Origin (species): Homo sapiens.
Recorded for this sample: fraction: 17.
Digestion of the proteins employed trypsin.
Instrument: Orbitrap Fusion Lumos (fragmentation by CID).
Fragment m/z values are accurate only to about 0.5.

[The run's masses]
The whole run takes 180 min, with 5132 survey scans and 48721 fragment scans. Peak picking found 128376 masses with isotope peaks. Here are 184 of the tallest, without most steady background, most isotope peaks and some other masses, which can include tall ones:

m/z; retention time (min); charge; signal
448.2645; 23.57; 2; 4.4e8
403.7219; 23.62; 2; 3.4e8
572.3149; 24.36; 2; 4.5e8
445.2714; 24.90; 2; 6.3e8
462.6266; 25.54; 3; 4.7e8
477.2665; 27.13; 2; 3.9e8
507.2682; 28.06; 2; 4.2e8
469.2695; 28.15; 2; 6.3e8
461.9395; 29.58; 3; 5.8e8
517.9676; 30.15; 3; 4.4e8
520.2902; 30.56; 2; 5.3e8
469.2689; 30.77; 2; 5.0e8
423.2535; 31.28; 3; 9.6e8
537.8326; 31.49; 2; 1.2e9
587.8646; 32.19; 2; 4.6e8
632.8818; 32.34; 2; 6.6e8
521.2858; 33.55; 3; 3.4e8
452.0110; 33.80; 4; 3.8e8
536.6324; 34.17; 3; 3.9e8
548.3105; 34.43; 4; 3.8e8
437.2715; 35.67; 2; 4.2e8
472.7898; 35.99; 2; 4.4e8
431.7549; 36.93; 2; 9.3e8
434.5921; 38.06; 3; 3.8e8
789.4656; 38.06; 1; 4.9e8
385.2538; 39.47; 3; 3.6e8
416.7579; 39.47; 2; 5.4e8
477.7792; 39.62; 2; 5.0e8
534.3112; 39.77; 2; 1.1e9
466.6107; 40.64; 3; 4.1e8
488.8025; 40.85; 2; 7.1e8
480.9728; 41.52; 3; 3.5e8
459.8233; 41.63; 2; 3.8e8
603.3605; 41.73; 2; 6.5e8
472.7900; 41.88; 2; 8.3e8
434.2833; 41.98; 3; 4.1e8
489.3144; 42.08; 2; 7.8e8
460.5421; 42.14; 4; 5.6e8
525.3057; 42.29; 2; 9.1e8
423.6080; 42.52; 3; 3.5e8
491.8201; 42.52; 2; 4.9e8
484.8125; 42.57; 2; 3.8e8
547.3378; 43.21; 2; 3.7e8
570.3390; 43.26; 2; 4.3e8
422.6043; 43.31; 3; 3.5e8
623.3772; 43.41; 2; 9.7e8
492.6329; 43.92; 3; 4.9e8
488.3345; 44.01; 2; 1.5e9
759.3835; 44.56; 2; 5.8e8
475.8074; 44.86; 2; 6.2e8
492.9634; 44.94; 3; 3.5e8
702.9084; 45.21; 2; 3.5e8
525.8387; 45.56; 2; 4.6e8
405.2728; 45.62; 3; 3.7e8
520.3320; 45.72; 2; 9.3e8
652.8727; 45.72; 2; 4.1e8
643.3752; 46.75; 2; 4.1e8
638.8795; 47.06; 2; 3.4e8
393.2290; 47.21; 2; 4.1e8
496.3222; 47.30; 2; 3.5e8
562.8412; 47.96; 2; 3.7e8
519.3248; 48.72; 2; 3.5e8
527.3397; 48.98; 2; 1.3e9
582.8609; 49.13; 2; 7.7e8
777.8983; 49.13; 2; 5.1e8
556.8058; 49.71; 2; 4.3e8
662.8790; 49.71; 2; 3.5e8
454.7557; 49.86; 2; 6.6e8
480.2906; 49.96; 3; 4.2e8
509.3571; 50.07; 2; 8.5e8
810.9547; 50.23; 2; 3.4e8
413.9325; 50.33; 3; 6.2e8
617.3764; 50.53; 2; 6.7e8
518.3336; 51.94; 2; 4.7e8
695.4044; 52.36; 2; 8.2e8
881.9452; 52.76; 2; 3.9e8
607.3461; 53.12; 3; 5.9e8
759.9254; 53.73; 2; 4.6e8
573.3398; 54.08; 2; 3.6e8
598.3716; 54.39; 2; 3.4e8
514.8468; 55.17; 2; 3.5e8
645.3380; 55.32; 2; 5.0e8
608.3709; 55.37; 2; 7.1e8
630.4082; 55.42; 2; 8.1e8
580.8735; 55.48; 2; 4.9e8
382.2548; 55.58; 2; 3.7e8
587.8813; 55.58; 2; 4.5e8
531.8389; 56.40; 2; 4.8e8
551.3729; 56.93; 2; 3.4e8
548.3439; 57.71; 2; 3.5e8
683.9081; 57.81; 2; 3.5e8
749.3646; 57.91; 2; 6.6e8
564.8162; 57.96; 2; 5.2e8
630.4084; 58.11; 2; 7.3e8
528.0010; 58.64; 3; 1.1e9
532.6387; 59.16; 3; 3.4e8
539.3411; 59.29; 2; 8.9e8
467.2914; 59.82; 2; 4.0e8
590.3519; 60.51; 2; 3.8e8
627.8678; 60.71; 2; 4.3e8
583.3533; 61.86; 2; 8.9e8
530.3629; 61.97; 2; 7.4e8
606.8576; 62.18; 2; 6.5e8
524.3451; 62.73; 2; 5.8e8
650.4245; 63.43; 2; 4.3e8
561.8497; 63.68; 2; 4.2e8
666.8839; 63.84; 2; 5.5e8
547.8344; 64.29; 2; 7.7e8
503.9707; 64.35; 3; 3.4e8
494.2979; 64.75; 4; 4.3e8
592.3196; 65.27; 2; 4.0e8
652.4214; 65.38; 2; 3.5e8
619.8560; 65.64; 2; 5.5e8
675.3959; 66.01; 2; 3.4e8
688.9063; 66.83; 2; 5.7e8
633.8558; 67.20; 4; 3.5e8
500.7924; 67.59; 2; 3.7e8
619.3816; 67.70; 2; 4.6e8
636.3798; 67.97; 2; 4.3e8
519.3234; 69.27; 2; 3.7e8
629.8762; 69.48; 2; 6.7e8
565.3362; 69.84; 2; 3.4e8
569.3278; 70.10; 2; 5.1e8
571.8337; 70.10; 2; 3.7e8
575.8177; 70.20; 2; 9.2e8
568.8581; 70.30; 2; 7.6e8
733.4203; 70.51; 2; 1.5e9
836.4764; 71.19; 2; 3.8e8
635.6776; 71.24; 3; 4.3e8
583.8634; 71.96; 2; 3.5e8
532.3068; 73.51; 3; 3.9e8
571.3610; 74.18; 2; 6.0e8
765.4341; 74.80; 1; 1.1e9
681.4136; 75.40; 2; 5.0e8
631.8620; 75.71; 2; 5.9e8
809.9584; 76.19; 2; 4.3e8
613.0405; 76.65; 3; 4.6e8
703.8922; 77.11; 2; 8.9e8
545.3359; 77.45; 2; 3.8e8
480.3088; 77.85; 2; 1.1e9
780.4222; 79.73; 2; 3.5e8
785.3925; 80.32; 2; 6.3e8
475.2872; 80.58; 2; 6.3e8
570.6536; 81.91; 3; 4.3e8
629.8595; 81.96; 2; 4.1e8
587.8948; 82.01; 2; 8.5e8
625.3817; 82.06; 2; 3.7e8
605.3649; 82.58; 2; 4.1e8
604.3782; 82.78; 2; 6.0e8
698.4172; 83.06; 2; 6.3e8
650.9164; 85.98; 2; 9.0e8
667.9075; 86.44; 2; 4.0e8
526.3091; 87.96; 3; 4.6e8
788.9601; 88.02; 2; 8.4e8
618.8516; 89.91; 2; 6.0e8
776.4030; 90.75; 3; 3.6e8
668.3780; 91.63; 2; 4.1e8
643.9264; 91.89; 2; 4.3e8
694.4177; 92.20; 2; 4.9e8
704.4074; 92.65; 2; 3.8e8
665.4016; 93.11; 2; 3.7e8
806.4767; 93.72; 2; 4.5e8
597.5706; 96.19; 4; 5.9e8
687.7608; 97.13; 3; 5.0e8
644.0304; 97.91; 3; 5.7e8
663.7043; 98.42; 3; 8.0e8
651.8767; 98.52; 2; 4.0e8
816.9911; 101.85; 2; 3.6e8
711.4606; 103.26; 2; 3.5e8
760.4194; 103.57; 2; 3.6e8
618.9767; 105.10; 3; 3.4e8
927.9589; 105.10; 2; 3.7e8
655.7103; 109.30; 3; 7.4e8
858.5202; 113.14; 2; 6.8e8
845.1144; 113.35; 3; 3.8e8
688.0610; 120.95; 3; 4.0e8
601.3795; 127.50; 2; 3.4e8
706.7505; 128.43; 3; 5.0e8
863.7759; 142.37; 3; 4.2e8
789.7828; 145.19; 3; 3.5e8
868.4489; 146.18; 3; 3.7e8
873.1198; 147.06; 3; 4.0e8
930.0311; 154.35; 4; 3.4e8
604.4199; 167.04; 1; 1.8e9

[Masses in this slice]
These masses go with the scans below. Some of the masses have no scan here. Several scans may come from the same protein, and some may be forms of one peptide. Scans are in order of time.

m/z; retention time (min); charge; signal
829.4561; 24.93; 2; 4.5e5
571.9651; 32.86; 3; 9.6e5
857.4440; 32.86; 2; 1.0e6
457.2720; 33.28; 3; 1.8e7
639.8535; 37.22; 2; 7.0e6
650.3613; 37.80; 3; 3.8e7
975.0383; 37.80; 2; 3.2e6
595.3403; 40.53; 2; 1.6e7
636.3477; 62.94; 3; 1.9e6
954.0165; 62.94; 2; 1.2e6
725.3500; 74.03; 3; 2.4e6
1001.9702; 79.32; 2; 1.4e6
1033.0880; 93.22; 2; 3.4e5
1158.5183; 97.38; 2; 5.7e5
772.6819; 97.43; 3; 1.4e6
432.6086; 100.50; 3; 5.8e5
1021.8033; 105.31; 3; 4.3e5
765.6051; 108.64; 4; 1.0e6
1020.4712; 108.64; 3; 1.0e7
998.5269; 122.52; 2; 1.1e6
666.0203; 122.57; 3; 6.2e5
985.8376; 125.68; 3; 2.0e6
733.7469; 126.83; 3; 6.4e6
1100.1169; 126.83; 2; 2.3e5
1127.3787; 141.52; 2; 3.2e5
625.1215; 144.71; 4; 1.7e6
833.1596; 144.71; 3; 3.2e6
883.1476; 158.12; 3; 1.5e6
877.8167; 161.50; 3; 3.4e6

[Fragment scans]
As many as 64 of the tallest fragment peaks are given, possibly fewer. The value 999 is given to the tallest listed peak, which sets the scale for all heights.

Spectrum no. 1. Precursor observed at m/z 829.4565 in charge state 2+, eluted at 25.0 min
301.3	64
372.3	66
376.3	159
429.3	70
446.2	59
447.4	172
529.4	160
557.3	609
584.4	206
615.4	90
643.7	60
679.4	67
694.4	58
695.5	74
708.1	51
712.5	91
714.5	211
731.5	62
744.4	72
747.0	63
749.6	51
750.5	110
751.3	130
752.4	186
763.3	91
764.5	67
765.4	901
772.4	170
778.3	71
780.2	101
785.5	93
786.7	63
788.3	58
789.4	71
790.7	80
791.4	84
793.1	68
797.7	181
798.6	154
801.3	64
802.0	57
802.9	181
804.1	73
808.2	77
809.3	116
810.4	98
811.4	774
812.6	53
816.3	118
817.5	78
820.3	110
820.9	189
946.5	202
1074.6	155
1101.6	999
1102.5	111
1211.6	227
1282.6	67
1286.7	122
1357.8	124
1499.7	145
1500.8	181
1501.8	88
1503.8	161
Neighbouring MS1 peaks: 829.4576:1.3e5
Best candidate: (tmt)-AAGQPYEQHAK(tmt) (99%)
From: Cyclin-G-associated kinase (GAK, O14976)
Labelled peaks: 1101.6 is y7, 557.3 is b4, 1211.6 is b9, 584.4 is y3, 946.5 is b7, 447.4 is y2, 529.4 is a4, 376.3 is y1, 1074.6 is b8, 1357.8 is y10, 1286.7 is y9, 1102.5 is y7 M+1, 712.5 is y4, 615.4 is y8++, 817.5 is b6, 695.5 is y4-NH3, 789.4 is a6, 1282.6 is b10, 679.4 is y10++, 372.3 is b2, 301.3 is b1, 694.4 is y4-H2O

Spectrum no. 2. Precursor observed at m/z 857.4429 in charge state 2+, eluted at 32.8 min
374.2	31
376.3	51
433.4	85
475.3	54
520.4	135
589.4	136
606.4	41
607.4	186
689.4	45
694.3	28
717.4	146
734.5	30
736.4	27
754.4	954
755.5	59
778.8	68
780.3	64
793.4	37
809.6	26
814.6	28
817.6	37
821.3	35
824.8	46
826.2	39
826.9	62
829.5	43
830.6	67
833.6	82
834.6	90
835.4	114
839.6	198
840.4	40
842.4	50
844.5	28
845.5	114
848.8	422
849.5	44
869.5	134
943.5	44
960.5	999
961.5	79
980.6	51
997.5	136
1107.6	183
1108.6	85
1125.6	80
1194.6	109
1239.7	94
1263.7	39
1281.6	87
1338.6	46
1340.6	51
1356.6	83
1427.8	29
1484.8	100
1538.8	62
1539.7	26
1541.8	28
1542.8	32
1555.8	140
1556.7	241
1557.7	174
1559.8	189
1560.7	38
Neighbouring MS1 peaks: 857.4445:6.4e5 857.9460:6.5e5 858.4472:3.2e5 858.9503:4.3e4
Best candidate: (tmt)-GSTNQQDFSSGK(tmt) (99%)
From: Intermembrane lipid transfer protein VPS13B (VPS13B, Q7Z7G8)
Labelled peaks: 960.5 is b7, 754.4 is y5, 848.8 is p-H2O++, 607.4 is y4, 1107.6 is b8, 717.4 is b5, 589.4 is b4, 997.5 is y7, 520.4 is y3, 869.5 is y6, 845.5 is b6, 1194.6 is b9, 1239.7 is y9, 1281.6 is b10, 433.4 is y2, 1125.6 is y8, 961.5 is b7 M+1, 755.5 is y5 M+1, 475.3 is b3, 1340.6 is y10, 376.3 is y1, 980.6 is y7-NH3, 1338.6 is b11, 689.4 is a5, 943.5 is b7-NH3, 1263.7 is b10-H2O, 817.6 is a6, 374.2 is b2, 1427.8 is y11, 736.4 is y5-H2O

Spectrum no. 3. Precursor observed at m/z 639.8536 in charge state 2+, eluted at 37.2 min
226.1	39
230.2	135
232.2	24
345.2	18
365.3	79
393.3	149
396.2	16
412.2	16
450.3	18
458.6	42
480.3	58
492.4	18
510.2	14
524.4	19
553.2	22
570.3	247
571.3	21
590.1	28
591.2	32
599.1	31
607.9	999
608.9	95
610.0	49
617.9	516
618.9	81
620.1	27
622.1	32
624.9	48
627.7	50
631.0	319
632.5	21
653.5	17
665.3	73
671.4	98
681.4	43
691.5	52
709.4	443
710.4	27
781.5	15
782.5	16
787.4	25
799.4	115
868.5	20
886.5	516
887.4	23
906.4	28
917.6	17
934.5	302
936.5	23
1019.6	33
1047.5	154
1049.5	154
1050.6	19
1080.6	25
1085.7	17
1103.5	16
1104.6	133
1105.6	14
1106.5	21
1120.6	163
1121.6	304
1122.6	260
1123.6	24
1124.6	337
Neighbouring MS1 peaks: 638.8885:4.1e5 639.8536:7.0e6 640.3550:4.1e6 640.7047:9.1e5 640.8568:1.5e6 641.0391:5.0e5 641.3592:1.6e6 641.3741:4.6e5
Best candidate: (tmt)-YSQTPQIGR (99%)
From: Protein TANC2 (TANC2, Q9HCD6)
Labelled peaks: 886.5 is y8, 709.4 is b4, 631.0 is p-H2O++, 934.5 is b6, 570.3 is y5, 1047.5 is b7, 393.3 is b1, 1104.6 is b8, 799.4 is y7, 671.4 is y6, 365.3 is a1, 480.3 is b2, 691.5 is b4-H2O, 681.4 is a4, 1019.6 is a7, 591.2 is b3-NH3, 906.4 is a6, 710.4 is b4 M+1, 232.2 is y2, 887.4 is y8 M+1, 553.2 is y5-NH3, 571.3 is y5 M+1, 345.2 is y3, 781.5 is y7-H2O, 1105.6 is b8 M+1

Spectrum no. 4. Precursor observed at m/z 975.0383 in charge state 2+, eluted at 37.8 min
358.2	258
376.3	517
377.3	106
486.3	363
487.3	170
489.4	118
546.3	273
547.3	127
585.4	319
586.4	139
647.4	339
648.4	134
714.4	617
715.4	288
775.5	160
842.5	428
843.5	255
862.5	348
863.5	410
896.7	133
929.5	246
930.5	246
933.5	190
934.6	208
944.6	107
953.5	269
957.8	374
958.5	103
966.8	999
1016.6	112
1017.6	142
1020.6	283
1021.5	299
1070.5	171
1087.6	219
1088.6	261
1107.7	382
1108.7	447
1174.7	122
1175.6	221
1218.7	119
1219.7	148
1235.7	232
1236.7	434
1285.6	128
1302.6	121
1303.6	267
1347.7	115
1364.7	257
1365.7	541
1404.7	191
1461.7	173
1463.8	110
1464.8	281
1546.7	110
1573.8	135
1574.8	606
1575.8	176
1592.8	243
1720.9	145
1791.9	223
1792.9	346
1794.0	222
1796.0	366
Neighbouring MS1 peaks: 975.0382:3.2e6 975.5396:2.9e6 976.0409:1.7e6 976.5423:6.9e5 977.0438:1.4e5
Best candidate: (tmt)-QQVEQSSASQTGIK(tmt) (99%)
From: Serine/threonine-protein kinase WNK1 (WNK1, Q9H4A3)
Labelled peaks: 714.4 is b4, 376.3 is y1, 842.5 is b5, 1107.7 is y9, 486.3 is b2, 862.5 is y6, 647.4 is y4, 585.4 is b3, 715.4 is b4 M+1, 1020.6 is y8, 546.3 is y3, 358.2 is b1, 1364.7 is y11, 843.5 is b5 M+1, 929.5 is b6, 1235.7 is y10, 1087.6 is b8, 933.5 is y7, 1070.5 is b8-NH3, 775.5 is y5, 586.4 is b3 M+1, 1573.8 is b13, 648.4 is y4 M+1, 1285.6 is b10-NH3, 547.3 is y3 M+1, 1174.7 is b9, 1302.6 is b10, 1218.7 is y10-NH3, 489.4 is y2, 1347.7 is y11-NH3, 1016.6 is b7, 1463.8 is y12, 377.3 is y1 M+1

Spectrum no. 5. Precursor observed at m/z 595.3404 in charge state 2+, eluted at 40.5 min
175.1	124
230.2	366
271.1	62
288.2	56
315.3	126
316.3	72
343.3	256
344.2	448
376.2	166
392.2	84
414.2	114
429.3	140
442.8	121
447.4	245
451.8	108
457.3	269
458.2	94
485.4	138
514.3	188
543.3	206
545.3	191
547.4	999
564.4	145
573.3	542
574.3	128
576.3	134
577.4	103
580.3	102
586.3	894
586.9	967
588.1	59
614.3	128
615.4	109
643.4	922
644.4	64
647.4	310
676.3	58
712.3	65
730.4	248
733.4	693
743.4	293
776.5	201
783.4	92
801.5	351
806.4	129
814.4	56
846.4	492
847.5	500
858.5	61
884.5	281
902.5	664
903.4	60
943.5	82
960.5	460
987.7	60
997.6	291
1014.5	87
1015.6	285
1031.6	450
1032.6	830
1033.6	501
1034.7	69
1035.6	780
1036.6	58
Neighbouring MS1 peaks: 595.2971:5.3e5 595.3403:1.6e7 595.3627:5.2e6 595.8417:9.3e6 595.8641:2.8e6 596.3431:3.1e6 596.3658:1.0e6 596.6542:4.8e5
Best candidate: (tmt)-NLGESATLR (99%)
From: Zinc finger HIT domain-containing protein 3 (ZNHIT3, Q15649)
Labelled peaks: 547.4 is y5, 643.4 is b4, 586.3 is p-H2O++, 733.4 is y7, 902.5 is b7, 846.4 is y8, 344.2 is b1, 801.5 is b6, 997.6 is b8-H2O, 1015.6 is b8, 884.5 is b7-H2O, 457.3 is b2, 730.4 is b5, 514.3 is b3, 429.3 is a2, 175.1 is y1, 458.2 is b2 M+1, 783.4 is b6-H2O, 712.3 is b5-H2O, 644.4 is b4 M+1, 271.1 is y2-NH3, 987.7 is a8, 903.4 is b7 M+1, 676.3 is y6, 288.2 is y2

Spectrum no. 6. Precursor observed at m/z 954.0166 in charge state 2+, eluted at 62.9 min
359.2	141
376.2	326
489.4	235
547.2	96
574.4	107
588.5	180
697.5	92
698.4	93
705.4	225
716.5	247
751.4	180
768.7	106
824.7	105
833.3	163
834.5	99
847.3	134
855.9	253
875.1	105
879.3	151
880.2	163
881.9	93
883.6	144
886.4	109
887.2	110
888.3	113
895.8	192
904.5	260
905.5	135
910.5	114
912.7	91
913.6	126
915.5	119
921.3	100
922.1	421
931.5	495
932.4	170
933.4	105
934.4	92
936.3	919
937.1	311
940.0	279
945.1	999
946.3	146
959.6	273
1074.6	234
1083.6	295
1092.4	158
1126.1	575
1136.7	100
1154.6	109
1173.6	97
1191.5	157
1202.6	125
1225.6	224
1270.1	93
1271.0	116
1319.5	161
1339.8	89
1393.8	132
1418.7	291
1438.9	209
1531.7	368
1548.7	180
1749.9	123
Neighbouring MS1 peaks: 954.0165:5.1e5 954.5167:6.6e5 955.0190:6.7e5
Best candidate: (tmt)-ETNMQDGSVQVIK(tmt) (99%)
From: Protein kintoun (DNAAF2, Q9NVR5)
Labelled peaks: 945.1 is p-H2O++, 1531.7 is b12, 376.2 is y1, 1418.7 is b11, 959.6 is y7, 716.5 is y4, 489.4 is y2, 1074.6 is y8, 705.4 is b4, 1548.7 is y12, 588.5 is y3, 833.3 is b5, 1319.5 is b10, 1092.4 is b8, 1191.5 is b9, 359.2 is b1, 1202.6 is y9, 574.4 is b3, 698.4 is y4-H2O

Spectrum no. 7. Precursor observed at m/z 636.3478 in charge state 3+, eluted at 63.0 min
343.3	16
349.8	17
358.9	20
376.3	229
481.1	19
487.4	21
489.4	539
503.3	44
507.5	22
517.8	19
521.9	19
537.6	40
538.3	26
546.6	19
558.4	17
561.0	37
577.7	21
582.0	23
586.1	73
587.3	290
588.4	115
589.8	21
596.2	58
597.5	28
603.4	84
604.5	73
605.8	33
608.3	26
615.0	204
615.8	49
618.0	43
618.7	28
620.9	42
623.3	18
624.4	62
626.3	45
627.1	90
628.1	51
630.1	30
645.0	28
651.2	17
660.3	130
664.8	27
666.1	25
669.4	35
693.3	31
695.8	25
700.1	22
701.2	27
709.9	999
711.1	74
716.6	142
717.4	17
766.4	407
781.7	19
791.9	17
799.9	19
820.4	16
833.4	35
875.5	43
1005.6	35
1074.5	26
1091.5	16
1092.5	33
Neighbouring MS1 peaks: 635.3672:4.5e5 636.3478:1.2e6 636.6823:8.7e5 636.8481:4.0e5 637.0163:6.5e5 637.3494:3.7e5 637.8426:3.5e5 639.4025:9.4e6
The same neutral mass as scan 6, at another charge and at about the same time. The peaks in common include scan 6's b5, b8, y1, y2 and y4.
Best candidate: (tmt)-ETNMQDGSVQVIK(tmt) (99%)
From: Protein kintoun (DNAAF2, Q9NVR5)
Labelled peaks: 709.9 is b11++, 489.4 is y2, 766.4 is b12++, 587.3 is b9-H2O++, 376.3 is y1, 716.6 is y4, 660.3 is b10++, 503.3 is b7++, 1005.6 is b7, 833.4 is b5, 1092.5 is b8

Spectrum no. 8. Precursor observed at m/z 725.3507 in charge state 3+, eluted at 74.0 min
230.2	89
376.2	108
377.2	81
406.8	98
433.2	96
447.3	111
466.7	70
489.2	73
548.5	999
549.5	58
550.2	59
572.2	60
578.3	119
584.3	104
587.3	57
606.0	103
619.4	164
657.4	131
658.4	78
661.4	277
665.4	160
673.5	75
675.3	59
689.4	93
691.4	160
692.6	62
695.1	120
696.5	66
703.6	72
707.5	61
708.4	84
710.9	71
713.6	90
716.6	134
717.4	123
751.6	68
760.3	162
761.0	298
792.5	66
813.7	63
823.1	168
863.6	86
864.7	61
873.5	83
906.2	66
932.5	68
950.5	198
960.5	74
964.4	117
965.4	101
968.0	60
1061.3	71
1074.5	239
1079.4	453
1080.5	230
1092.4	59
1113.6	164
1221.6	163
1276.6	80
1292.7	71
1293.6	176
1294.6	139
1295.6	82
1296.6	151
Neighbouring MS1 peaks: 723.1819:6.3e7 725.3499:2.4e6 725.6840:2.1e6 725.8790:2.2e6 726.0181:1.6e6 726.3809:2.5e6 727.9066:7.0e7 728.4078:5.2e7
Best candidate: (tmt)-C(cam)WESGDDPWVEHAK(tmt) (99%)
From: Baculoviral IAP repeat-containing protein 2 (BIRC2, Q13490)
Labelled peaks: 548.5 is y7++, 1079.4 is b7, 1080.5 is b7 M+1, 964.4 is b6, 447.3 is y2, 376.2 is y1, 584.3 is y3, 606.0 is y8++, 406.8 is y5++, 713.6 is y4, 792.5 is b4

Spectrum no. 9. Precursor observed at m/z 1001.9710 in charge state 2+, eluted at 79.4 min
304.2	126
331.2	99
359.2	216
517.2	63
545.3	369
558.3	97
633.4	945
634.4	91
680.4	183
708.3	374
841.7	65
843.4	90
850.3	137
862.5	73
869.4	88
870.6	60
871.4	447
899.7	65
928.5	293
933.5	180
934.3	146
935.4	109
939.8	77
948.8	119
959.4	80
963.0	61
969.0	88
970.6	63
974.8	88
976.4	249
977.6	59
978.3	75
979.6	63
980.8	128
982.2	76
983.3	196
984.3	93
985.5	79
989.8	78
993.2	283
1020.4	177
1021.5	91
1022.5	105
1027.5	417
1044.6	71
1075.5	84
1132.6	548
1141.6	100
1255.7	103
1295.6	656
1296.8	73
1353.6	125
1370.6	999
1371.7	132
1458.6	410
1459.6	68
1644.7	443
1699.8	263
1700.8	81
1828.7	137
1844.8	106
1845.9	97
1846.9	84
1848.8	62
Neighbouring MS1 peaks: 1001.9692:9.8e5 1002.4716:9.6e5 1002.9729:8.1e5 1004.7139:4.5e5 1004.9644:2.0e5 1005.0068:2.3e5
Best candidate: (tmt)-EWYYGVNNDSLEER (99%)
From: Protein kintoun (DNAAF2, Q9NVR5)
Labelled peaks: 1370.6 is b9, 633.4 is y5, 1295.6 is y11, 1132.6 is y10, 871.4 is b4, 1644.7 is y13, 1027.5 is b6, 1458.6 is y12, 708.3 is b3, 545.3 is b2, 928.5 is b5, 993.2 is p-H2O++, 1699.8 is b12, 976.4 is y8, 359.2 is b1, 680.4 is a3, 1828.7 is b13, 1371.7 is b9 M+1, 304.2 is y2, 1353.6 is b9-NH3, 1255.7 is b8, 1141.6 is b7, 331.2 is a1, 634.4 is y5 M+1, 843.4 is a4, 1075.5 is y9, 1700.8 is b12 M+1, 959.4 is y8-NH3, 1296.8 is y11 M+1, 862.5 is y7, 1459.6 is y12 M+1, 517.2 is a2, 977.6 is y8 M+1

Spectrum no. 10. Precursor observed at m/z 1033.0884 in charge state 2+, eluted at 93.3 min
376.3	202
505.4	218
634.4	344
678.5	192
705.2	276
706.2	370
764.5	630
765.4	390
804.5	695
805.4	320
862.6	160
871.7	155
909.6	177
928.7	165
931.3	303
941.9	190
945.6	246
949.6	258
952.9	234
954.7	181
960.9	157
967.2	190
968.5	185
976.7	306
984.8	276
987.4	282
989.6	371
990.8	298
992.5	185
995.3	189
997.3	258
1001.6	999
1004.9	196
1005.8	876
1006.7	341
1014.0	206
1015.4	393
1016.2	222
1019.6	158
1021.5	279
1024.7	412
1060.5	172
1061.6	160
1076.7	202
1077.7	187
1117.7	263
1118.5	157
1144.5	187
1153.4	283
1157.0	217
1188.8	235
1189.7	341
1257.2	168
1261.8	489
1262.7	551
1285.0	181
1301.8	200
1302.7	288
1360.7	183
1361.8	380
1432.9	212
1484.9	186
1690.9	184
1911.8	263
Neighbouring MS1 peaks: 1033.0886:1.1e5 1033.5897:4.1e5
Best candidate: (tmt)-FQEAVGQAGAISITSK(tmt) (99%)
From: Tyrosine-protein phosphatase non-receptor type 23 (PTPN23, Q9H3S7)
Labelled peaks: 1005.8 is y8, 804.5 is b5, 764.5 is y5, 1261.8 is y11, 765.4 is y5 M+1, 989.6 is b7, 634.4 is b3, 1006.7 is y8 M+1, 805.4 is b5 M+1, 990.8 is b7 M+1, 1117.7 is b9, 1188.8 is b10, 505.4 is b2, 1076.7 is y9, 376.3 is y1, 1301.8 is b11, 1484.9 is b13-NH3, 1360.7 is y12, 1060.5 is b8, 1118.5 is b9 M+1

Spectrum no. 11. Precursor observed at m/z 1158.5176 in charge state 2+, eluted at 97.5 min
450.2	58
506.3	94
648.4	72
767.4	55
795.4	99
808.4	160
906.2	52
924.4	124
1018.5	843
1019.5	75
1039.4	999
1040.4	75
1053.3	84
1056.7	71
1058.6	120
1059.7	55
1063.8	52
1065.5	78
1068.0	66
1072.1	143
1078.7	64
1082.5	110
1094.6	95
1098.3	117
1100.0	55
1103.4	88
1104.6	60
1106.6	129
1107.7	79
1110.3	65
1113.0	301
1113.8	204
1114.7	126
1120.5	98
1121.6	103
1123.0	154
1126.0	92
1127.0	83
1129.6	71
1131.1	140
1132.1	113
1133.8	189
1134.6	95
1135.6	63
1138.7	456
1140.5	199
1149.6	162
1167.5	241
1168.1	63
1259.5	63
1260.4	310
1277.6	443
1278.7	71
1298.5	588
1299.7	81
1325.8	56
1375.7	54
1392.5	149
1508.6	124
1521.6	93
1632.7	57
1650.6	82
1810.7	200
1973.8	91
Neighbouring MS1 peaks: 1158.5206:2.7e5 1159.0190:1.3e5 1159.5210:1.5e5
Best candidate: (tmt)-LYC(cam)EEDQMPIC(cam)VVC(cam)DR (99%)
From: Zinc finger protein RFP (TRIM27, P14373)
Labelled peaks: 1039.4 is b6, 1018.5 is y8, 1298.5 is b8, 1277.6 is y10, 1260.4 is y10-NH3, 1167.5 is b7, 1810.7 is y14, 808.4 is y6, 1392.5 is y11, 924.4 is b5, 1508.6 is b10, 795.4 is b4, 506.3 is b2, 1521.6 is y12, 1973.8 is y15, 1650.6 is y13, 1299.7 is b8 M+1, 1019.5 is y8 M+1, 1040.4 is b6 M+1, 1278.7 is y10 M+1, 1259.5 is y10-H2O, 450.2 is y3, 1632.7 is y13-H2O, 767.4 is a4, 1375.7 is y11-NH3

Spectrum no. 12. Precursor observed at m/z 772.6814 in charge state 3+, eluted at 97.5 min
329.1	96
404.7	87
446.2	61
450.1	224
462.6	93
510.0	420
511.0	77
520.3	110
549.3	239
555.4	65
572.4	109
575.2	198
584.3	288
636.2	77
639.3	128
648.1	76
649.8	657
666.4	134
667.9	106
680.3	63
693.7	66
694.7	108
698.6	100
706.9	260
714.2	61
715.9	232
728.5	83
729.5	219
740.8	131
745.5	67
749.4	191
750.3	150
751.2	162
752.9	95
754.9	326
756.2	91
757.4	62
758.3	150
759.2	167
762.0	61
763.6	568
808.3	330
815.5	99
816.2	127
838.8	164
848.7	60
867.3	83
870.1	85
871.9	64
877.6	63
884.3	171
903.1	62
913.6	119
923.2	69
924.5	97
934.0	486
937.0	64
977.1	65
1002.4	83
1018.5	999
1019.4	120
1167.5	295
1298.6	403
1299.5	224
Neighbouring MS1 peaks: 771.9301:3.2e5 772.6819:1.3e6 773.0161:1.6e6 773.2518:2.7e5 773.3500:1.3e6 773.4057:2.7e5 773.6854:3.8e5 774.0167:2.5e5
Same neutral mass as scan 11, in a different charge state and at about the same time. The peaks in common include that scan's b5, b7, b8, y3, y6 and y8.
Best candidate: (tmt)-LYC(cam)EEDQMPIC(cam)VVC(cam)DR (99%)
From: Zinc finger protein RFP (TRIM27, P14373)
Labelled peaks: 1018.5 is y8, 649.8 is b8++, 934.0 is b13++, 510.0 is y8++, 1298.6 is b8, 808.3 is y6, 754.9 is b10++, 1167.5 is b7, 549.3 is y4, 1299.5 is b8 M+1, 450.1 is y3, 575.2 is y9++, 884.3 is b12++, 666.4 is b3, 639.3 is y10++, 1019.4 is y8 M+1, 698.6 is b9++, 924.5 is b5, 404.7 is y6++

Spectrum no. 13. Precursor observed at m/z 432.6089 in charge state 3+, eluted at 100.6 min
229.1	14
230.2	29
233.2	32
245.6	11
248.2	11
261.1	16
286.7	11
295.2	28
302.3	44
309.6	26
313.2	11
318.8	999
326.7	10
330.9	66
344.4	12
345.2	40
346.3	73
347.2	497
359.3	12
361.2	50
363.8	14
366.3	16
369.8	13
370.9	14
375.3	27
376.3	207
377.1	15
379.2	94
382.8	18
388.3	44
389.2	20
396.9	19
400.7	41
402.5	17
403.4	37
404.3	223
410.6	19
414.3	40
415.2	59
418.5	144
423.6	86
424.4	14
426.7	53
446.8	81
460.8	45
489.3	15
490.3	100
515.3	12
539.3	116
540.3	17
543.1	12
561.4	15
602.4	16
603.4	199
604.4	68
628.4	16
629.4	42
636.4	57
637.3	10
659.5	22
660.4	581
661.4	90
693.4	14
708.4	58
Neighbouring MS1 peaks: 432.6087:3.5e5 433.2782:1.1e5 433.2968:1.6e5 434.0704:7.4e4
Best candidate: (tmt)-LFLGPYK(tmt) (99%)
From: Protein O-GlcNAcase (OGA, O60502)
Labelled peaks: 318.8 is y3++, 660.4 is b4, 347.2 is y4++, 376.3 is y1, 603.4 is b3, 539.3 is y2, 490.3 is b2, 379.2 is b5++, 661.4 is b4 M+1, 604.4 is b3 M+1, 330.9 is b4++, 636.4 is y3, 460.8 is b6++, 540.3 is y2 M+1, 377.1 is y1 M+1, 637.3 is y3 M+1

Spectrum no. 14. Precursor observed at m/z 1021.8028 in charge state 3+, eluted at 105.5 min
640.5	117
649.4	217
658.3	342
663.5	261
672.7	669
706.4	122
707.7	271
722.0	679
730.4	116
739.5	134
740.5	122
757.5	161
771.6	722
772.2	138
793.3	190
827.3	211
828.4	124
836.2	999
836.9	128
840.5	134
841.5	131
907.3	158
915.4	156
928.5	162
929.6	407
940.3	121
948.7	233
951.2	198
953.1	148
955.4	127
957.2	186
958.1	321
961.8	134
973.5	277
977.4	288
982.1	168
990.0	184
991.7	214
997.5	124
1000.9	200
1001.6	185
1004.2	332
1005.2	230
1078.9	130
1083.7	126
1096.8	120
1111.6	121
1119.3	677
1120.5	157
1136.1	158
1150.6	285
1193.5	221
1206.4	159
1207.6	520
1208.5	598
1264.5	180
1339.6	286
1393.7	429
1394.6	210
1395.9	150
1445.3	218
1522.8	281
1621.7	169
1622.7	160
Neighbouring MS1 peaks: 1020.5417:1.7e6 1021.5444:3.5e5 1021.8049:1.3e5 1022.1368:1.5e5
Best candidate: (tmt)-EYW(kyn)DYESHVVEWGNQDDYQLVR (85%)
From: Casein kinase II subunit alpha (CSNK2A1, P68400) (or a close relative)
Labelled peaks: 836.2 is b11++, 771.6 is b10++, 722.0 is b9++, 1119.3 is y18++, 672.7 is b8++, 1207.6 is y10, 1393.7 is y11, 929.6 is y15++, 1150.6 is y9, 1522.8 is y12, 948.7 is b13-H2O++, 1445.3 is b21++, 827.3 is b4, 1394.6 is y11 M+1, 1621.7 is y13, 1622.7 is y13 M+1, 1136.1 is b16++, 1395.9 is b20++, 1078.9 is b15++, 828.4 is b4 M+1

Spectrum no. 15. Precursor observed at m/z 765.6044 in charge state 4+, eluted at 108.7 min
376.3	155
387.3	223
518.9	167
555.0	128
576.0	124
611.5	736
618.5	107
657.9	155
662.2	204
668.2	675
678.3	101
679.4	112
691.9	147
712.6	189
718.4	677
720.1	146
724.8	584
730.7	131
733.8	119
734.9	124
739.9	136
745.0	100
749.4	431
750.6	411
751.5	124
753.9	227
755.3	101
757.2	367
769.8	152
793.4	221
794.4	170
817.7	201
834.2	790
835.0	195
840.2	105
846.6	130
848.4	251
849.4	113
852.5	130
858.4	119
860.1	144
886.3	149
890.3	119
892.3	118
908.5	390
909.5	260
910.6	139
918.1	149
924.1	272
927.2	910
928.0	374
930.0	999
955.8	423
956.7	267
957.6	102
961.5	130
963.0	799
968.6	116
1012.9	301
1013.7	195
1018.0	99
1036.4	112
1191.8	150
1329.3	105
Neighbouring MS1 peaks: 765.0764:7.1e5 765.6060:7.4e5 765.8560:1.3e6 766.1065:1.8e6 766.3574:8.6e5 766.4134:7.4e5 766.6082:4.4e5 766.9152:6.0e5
Best candidate: (tmt)-EYWDYESHVVEWGNQDDYQLVR (99%)
From: Casein kinase II subunit alpha (CSNK2A1, P68400) (or a close relative)
Labelled peaks: 927.2 is b12++, 834.2 is b11++, 955.8 is b13++, 908.5 is y7, 1012.9 is b14++, 909.5 is y7 M+1, 387.3 is y3, 793.4 is y6, 518.9 is y8++, 1191.8 is b17++, 918.1 is b12-H2O++, 720.1 is b9++, 576.0 is y9++, 1036.4 is y8, 678.3 is y5

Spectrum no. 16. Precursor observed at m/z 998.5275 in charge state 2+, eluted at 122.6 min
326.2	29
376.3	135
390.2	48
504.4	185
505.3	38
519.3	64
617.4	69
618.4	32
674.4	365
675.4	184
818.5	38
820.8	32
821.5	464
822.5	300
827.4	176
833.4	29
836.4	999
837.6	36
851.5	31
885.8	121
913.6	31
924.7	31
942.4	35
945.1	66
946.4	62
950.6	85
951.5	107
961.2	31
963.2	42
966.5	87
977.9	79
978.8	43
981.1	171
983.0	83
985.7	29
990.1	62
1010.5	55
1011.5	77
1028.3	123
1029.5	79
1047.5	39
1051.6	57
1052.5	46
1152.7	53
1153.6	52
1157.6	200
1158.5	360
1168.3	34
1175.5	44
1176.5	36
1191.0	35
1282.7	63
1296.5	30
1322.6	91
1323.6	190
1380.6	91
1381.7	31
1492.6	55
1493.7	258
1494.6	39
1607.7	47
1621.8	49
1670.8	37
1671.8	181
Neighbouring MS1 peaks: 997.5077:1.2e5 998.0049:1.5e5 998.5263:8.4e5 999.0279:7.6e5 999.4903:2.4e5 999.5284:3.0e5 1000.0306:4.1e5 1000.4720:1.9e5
Best candidate: (ac)-ALVPYEETTEFGLQK(tmt) (99%)
From: Protein N-lysine methyltransferase METTL21A (METTL21A, Q8WXB1)
Labelled peaks: 836.4 is y12++, 821.5 is y5, 674.4 is y4, 1158.5 is b10-NH3, 822.5 is y5 M+1, 1157.6 is b10-H2O, 504.4 is y2, 675.4 is y4 M+1, 376.3 is y1, 885.8 is y13++, 1322.6 is b11, 950.6 is y6, 617.4 is y3, 1051.6 is y7, 1492.6 is b13, 1152.7 is y8, 1052.5 is y7 M+1, 1175.5 is b10, 505.3 is y2 M+1, 1670.8 is y12, 1176.5 is b10 M+1, 618.4 is y3 M+1, 326.2 is b3

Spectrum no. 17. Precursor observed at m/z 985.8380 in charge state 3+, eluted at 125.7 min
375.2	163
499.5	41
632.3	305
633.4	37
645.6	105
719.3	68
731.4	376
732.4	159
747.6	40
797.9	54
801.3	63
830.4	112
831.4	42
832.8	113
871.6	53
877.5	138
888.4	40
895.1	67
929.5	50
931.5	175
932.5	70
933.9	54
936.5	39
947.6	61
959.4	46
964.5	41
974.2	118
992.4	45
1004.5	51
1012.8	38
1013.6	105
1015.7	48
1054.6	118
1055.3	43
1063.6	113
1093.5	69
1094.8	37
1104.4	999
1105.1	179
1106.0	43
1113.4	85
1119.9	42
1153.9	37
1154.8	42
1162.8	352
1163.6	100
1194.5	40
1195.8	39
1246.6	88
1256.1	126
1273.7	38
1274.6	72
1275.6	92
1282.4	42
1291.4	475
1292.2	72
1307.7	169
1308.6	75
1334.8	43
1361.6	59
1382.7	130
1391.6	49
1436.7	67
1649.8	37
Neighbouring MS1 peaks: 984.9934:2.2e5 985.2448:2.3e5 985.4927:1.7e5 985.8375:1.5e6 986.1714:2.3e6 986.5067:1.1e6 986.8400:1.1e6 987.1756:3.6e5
Best candidate: (tmt)-YGISNIDTTIEGTSDDLTVVDAASLR (99%)
From: Mitochondrial fission factor (MFF, Q9GZY8)
Labelled peaks: 1104.4 is b19-H2O++, 1291.4 is b23++, 731.4 is y7, 1162.8 is b20++, 632.3 is y6, 931.5 is y9, 1307.7 is b10, 375.2 is y3, 732.4 is y7 M+1, 877.5 is b6, 1256.1 is b22++, 1054.6 is b18-H2O++, 1063.6 is b18++, 830.4 is y8, 1246.6 is b22-H2O++, 1113.4 is b19++, 1308.6 is b10 M+1, 1274.6 is y12, 932.5 is y9 M+1, 1093.5 is b8, 1436.7 is b11, 947.6 is b16-H2O++, 1361.6 is y13, 797.9 is b13++, 1334.8 is b24++, 831.4 is y8 M+1, 964.5 is a7, 1194.5 is b9, 633.4 is y6 M+1

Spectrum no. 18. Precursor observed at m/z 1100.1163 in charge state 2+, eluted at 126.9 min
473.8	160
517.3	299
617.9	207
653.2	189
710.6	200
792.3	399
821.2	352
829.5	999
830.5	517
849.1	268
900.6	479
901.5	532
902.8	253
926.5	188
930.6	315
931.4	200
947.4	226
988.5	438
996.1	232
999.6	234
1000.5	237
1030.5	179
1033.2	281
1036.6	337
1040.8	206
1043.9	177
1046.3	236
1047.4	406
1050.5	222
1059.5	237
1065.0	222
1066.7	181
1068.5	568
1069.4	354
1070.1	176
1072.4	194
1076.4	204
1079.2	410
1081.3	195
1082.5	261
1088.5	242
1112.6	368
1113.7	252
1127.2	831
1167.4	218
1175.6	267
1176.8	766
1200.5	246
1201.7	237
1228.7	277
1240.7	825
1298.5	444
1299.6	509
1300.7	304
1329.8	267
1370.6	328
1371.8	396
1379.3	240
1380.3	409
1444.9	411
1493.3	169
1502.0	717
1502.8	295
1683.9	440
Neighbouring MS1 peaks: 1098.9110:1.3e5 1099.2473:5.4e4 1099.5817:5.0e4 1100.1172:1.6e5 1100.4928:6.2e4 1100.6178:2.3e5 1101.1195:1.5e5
Best candidate: (tmt)-WTPVGMADLVAPEQVK(tmt) (90%)
From: Cyclin-G-associated kinase (GAK, O14976)
Labelled peaks: 829.5 is y5, 901.5 is b6, 830.5 is y5 M+1, 1299.6 is b10, 900.6 is y6, 1298.5 is y10, 1112.6 is y8, 1370.6 is b11, 1300.7 is b10 M+1, 517.3 is b2, 1113.7 is y8 M+1, 1200.5 is b9, 1059.5 is a8, 999.6 is y7

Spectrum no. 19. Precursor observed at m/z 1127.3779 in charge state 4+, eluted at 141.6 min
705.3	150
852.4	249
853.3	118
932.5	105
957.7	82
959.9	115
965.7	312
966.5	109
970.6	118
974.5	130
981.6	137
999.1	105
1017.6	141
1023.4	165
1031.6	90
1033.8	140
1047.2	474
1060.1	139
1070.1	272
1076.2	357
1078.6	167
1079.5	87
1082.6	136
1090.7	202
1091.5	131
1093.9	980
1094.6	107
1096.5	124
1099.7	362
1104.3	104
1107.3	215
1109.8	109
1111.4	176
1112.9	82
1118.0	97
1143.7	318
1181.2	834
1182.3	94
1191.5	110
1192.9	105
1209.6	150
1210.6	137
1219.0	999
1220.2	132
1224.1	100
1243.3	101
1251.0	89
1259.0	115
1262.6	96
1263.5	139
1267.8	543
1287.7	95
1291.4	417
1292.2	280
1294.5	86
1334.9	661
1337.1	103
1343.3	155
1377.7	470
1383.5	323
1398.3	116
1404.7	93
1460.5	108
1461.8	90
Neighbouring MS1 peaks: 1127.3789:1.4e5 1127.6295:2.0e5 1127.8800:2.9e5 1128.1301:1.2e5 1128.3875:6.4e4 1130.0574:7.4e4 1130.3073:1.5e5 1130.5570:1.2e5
Best candidate: (tmt)-LK(tmt)PAFIK(tmt)PYGTVTAANSSFLTDGASAMLIM(ox)AEEK(tmt) picked at isotope +1 (90%)
From: Trifunctional enzyme subunit beta, mitochondrial (HADHB, P55084)
Labelled peaks: 1219.0 is b29+++, 1181.2 is b28+++ or b16++, 1267.8 is b18++, 1047.2 is b24+++, 1377.7 is b33+++, 1291.4 is b31+++, 1099.7 is b26+++, 1076.2 is b25+++, 1143.7 is b27+++, 965.7 is y6, 852.4 is y5, 1078.6 is y7, 1209.6 is y8, 705.3 is y4, 1210.6 is y8 M+1, 853.3 is y5 M+1, 1398.3 is b20++, 966.5 is y6 M+1, 1079.5 is y7 M+1

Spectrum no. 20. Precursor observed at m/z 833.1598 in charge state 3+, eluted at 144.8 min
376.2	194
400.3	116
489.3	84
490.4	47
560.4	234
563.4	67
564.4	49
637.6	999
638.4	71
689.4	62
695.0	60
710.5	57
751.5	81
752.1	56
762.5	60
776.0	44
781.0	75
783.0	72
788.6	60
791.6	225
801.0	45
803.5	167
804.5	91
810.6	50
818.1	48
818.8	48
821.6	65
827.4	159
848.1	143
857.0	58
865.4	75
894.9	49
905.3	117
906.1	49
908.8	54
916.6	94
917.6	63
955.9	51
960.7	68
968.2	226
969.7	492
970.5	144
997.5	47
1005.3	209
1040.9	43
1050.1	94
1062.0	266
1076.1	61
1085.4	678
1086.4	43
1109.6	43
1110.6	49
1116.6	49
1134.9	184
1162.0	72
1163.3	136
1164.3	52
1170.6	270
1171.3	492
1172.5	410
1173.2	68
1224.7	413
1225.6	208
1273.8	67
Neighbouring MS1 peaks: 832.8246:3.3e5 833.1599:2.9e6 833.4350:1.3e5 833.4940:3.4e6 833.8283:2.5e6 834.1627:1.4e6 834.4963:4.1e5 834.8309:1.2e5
Best candidate: (tmt)-VAYFQSALDK(tmt)LNEAIK(tmt) (99%)
From: Tyrosine-protein phosphatase non-receptor type 23 (PTPN23, Q9H3S7)
Labelled peaks: 637.6 is y7++, 1085.4 is y15++, 969.7 is b13++, 1224.7 is b9, 1062.0 is b15++, 560.4 is y3, 968.2 is y13++, 791.6 is b10++, 1005.3 is b14++, 1225.6 is b9 M+1, 376.2 is y1, 803.5 is y5, 827.4 is p-H2O+++, 848.1 is b11++, 905.3 is b12++, 400.3 is b2, 916.6 is y6, 1050.1 is y14++, 804.5 is y5 M+1, 489.3 is y2, 751.5 is y9++, 563.4 is b3, 1273.8 is y7, 917.6 is y6 M+1, 689.4 is y4, 1076.1 is y15-H2O++, 695.0 is y8++, 710.5 is b4, 1109.6 is b8

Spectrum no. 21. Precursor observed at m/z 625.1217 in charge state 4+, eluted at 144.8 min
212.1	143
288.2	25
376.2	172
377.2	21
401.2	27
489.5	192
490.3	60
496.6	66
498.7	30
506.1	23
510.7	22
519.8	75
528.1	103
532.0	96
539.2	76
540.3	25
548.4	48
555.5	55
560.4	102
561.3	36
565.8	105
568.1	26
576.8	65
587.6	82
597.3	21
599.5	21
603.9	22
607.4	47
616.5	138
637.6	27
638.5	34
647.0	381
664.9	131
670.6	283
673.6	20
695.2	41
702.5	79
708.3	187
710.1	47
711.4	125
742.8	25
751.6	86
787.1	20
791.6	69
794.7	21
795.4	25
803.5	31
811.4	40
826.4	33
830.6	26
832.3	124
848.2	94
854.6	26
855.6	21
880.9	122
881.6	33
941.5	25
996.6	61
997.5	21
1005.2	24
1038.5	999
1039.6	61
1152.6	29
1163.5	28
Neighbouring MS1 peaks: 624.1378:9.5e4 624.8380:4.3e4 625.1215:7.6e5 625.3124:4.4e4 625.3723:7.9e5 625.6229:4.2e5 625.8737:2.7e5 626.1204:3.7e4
The same neutral mass as scan 20, at another charge and at about the same time. Recurring here: scan 20's b11++, b14++, y1, y2, y3, y5, y8++ and y9++.
Best candidate: (tmt)-VAYFQSALDK(tmt)LNEAIK(tmt) (90%)
From: Tyrosine-protein phosphatase non-receptor type 23 (PTPN23, Q9H3S7)
Labelled peaks: 647.0 is b13+++, 489.5 is y2, 376.2 is y1, 560.4 is y3, 848.2 is b11++, 751.6 is y9++, 791.6 is b10++, 996.6 is b7, 555.5 is b8++, 695.2 is y8++, 561.3 is y3 M+1, 803.5 is y5, 830.6 is y11++, 1005.2 is b14++, 997.5 is b7 M+1, 377.2 is y1 M+1

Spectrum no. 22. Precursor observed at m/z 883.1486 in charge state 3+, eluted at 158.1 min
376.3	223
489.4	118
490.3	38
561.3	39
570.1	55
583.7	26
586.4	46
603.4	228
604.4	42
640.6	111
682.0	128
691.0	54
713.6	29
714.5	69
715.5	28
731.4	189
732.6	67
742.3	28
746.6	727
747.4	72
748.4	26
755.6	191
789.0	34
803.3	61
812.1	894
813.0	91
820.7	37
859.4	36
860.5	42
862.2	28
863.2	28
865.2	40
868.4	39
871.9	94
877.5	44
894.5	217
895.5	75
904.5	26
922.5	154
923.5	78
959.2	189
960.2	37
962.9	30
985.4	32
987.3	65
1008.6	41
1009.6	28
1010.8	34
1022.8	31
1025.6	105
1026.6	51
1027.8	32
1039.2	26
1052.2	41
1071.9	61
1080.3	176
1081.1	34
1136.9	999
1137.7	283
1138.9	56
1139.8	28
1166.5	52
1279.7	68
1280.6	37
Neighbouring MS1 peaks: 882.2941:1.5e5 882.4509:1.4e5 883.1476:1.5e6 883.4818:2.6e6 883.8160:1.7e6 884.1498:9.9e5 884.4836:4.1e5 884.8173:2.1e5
Best candidate: (tmt)-LM(ox)APYTPFLTELMYQNLK(tmt) (99%)
From: Isoleucine--tRNA ligase, cytoplasmic (IARS1, P41252)
Labelled peaks: 1136.9 is b17++, 812.1 is b12++, 746.6 is b11-H2O++, 603.4 is y3, 376.3 is y1, 894.5 is y5, 755.6 is b11++, 959.2 is b14++, 731.4 is y4, 1080.3 is b16++, 922.5 is b6, 682.0 is b10-H2O++, 489.4 is y2, 640.6 is b9++, 1025.6 is y6, 923.5 is b6 M+1, 895.5 is y5 M+1, 714.5 is y4-NH3, 1279.7 is b9, 732.6 is y4 M+1, 691.0 is b10++, 1166.5 is b8, 1026.6 is y6 M+1, 586.4 is y3-NH3, 604.4 is y3 M+1, 1008.6 is y6-NH3, 561.3 is b3, 1280.6 is b9 M+1, 715.5 is y4-NH3 M+1, 1009.6 is y6-NH3 M+1, 904.5 is b6-H2O

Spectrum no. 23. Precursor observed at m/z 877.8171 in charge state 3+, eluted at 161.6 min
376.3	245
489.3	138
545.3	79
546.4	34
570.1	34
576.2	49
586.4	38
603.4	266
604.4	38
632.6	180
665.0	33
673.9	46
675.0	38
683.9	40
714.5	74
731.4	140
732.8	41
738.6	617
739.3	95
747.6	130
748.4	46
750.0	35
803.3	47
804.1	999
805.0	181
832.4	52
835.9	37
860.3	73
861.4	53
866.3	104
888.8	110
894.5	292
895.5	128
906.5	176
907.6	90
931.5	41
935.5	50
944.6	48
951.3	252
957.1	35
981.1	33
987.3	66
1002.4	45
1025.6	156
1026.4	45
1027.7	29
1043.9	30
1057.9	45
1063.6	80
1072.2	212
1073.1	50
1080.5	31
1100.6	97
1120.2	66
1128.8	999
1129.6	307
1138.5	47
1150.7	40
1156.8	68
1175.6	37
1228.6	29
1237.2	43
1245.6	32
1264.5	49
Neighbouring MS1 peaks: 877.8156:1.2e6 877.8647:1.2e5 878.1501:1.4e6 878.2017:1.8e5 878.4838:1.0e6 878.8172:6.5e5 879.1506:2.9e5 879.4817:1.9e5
Against scan 22, this peptide measures about 15.99 Da lighter. Shared peaks include scan 22's y1, y2, y3, y4, y5 and y6. Moved by the same mass, divided by the ion's charge: scan 22's b3 to 545.3, b6 to 906.5, b8 to 1150.7, b9++ to 632.6, b11++ to 747.6.
Best candidate: (tmt)-LMAPYTPFLTELMYQNLK(tmt) (99%)
From: Isoleucine--tRNA ligase, cytoplasmic (IARS1, P41252)
Labelled peaks: 804.1 is b12++, 1128.8 is b17++, 738.6 is b11-H2O++, 894.5 is y5, 603.4 is y3, 951.3 is b14++, 376.3 is y1, 1072.2 is b16++, 632.6 is b9++, 906.5 is b6, 1025.6 is y6, 731.4 is y4, 489.3 is y2, 747.6 is b11++, 895.5 is y5 M+1, 907.6 is b6 M+1, 545.3 is b3, 1026.4 is y6 M+1, 1150.7 is b8, 604.4 is y3 M+1, 586.4 is y3-NH3, 546.4 is b3 M+1

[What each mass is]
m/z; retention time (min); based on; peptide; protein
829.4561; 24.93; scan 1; (tmt)-AAGQPYEQHAK(tmt); GAK
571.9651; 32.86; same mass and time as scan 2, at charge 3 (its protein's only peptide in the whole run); (tmt)-GSTNQQDFSSGK(tmt); VPS13B (rests on one peptide)
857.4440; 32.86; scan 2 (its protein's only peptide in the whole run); (tmt)-GSTNQQDFSSGK(tmt); VPS13B (rests on one peptide)
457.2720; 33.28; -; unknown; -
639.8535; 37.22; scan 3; (tmt)-YSQTPQIGR; TANC2
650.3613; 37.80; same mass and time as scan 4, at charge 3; (tmt)-QQVEQSSASQTGIK(tmt); WNK1
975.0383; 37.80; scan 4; (tmt)-QQVEQSSASQTGIK(tmt); WNK1
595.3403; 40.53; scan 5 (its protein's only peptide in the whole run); (tmt)-NLGESATLR; ZNHIT3 (rests on one peptide)
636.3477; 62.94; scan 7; (tmt)-ETNMQDGSVQVIK(tmt); DNAAF2
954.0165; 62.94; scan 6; (tmt)-ETNMQDGSVQVIK(tmt); DNAAF2
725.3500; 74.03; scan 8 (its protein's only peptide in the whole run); (tmt)-C(cam)WESGDDPWVEHAK(tmt); BIRC2 (rests on one peptide)
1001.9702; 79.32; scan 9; (tmt)-EWYYGVNNDSLEER; DNAAF2
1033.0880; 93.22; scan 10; (tmt)-FQEAVGQAGAISITSK(tmt); PTPN23
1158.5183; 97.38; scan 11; (tmt)-LYC(cam)EEDQMPIC(cam)VVC(cam)DR; TRIM27
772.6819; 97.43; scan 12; (tmt)-LYC(cam)EEDQMPIC(cam)VVC(cam)DR; TRIM27
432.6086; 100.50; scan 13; (tmt)-LFLGPYK(tmt); OGA
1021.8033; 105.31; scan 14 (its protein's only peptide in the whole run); (tmt)-EYW(kyn)DYESHVVEWGNQDDYQLVR; CSNK2A1 (or a close relative) (rests on one peptide)
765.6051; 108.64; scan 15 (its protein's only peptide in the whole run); (tmt)-EYWDYESHVVEWGNQDDYQLVR; CSNK2A1 (or a close relative) (rests on one peptide)
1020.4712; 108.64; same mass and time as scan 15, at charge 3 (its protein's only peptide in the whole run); (tmt)-EYWDYESHVVEWGNQDDYQLVR; CSNK2A1 (or a close relative) (rests on one peptide)
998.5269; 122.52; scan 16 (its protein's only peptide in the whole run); (ac)-ALVPYEETTEFGLQK(tmt); METTL21A (rests on one peptide)
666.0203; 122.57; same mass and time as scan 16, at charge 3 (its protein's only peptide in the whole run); (ac)-ALVPYEETTEFGLQK(tmt); METTL21A (rests on one peptide)
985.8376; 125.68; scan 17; (tmt)-YGISNIDTTIEGTSDDLTVVDAASLR; MFF
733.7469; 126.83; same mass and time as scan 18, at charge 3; (tmt)-WTPVGMADLVAPEQVK(tmt); GAK
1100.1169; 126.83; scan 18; (tmt)-WTPVGMADLVAPEQVK(tmt); GAK
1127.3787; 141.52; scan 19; (tmt)-LK(tmt)PAFIK(tmt)PYGTVTAANSSFLTDGASAMLIM(ox)AEEK(tmt) picked at isotope +1; HADHB
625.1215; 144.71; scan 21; (tmt)-VAYFQSALDK(tmt)LNEAIK(tmt); PTPN23
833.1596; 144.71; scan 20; (tmt)-VAYFQSALDK(tmt)LNEAIK(tmt); PTPN23
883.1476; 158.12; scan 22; (tmt)-LM(ox)APYTPFLTELMYQNLK(tmt); IARS1
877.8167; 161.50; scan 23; (tmt)-LMAPYTPFLTELMYQNLK(tmt); IARS1

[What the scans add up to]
- Scans 1 and 18: 2 peptides of Cyclin-G-associated kinase (GAK, O14976). These scans cover residues 1249-1264 and 1279-1289 of its 1311 residues.
- Scans 6, 7 and 9: 2 peptides of Protein kintoun (DNAAF2, Q9NVR5). These scans cover residues 610-623 and 806-818 of its 837 residues.
- Scans 10, 20 and 21: 2 peptides of Tyrosine-protein phosphatase non-receptor type 23 (PTPN23, Q9H3S7). These scans cover residues 270-285 and 473-488 of its 1636 residues.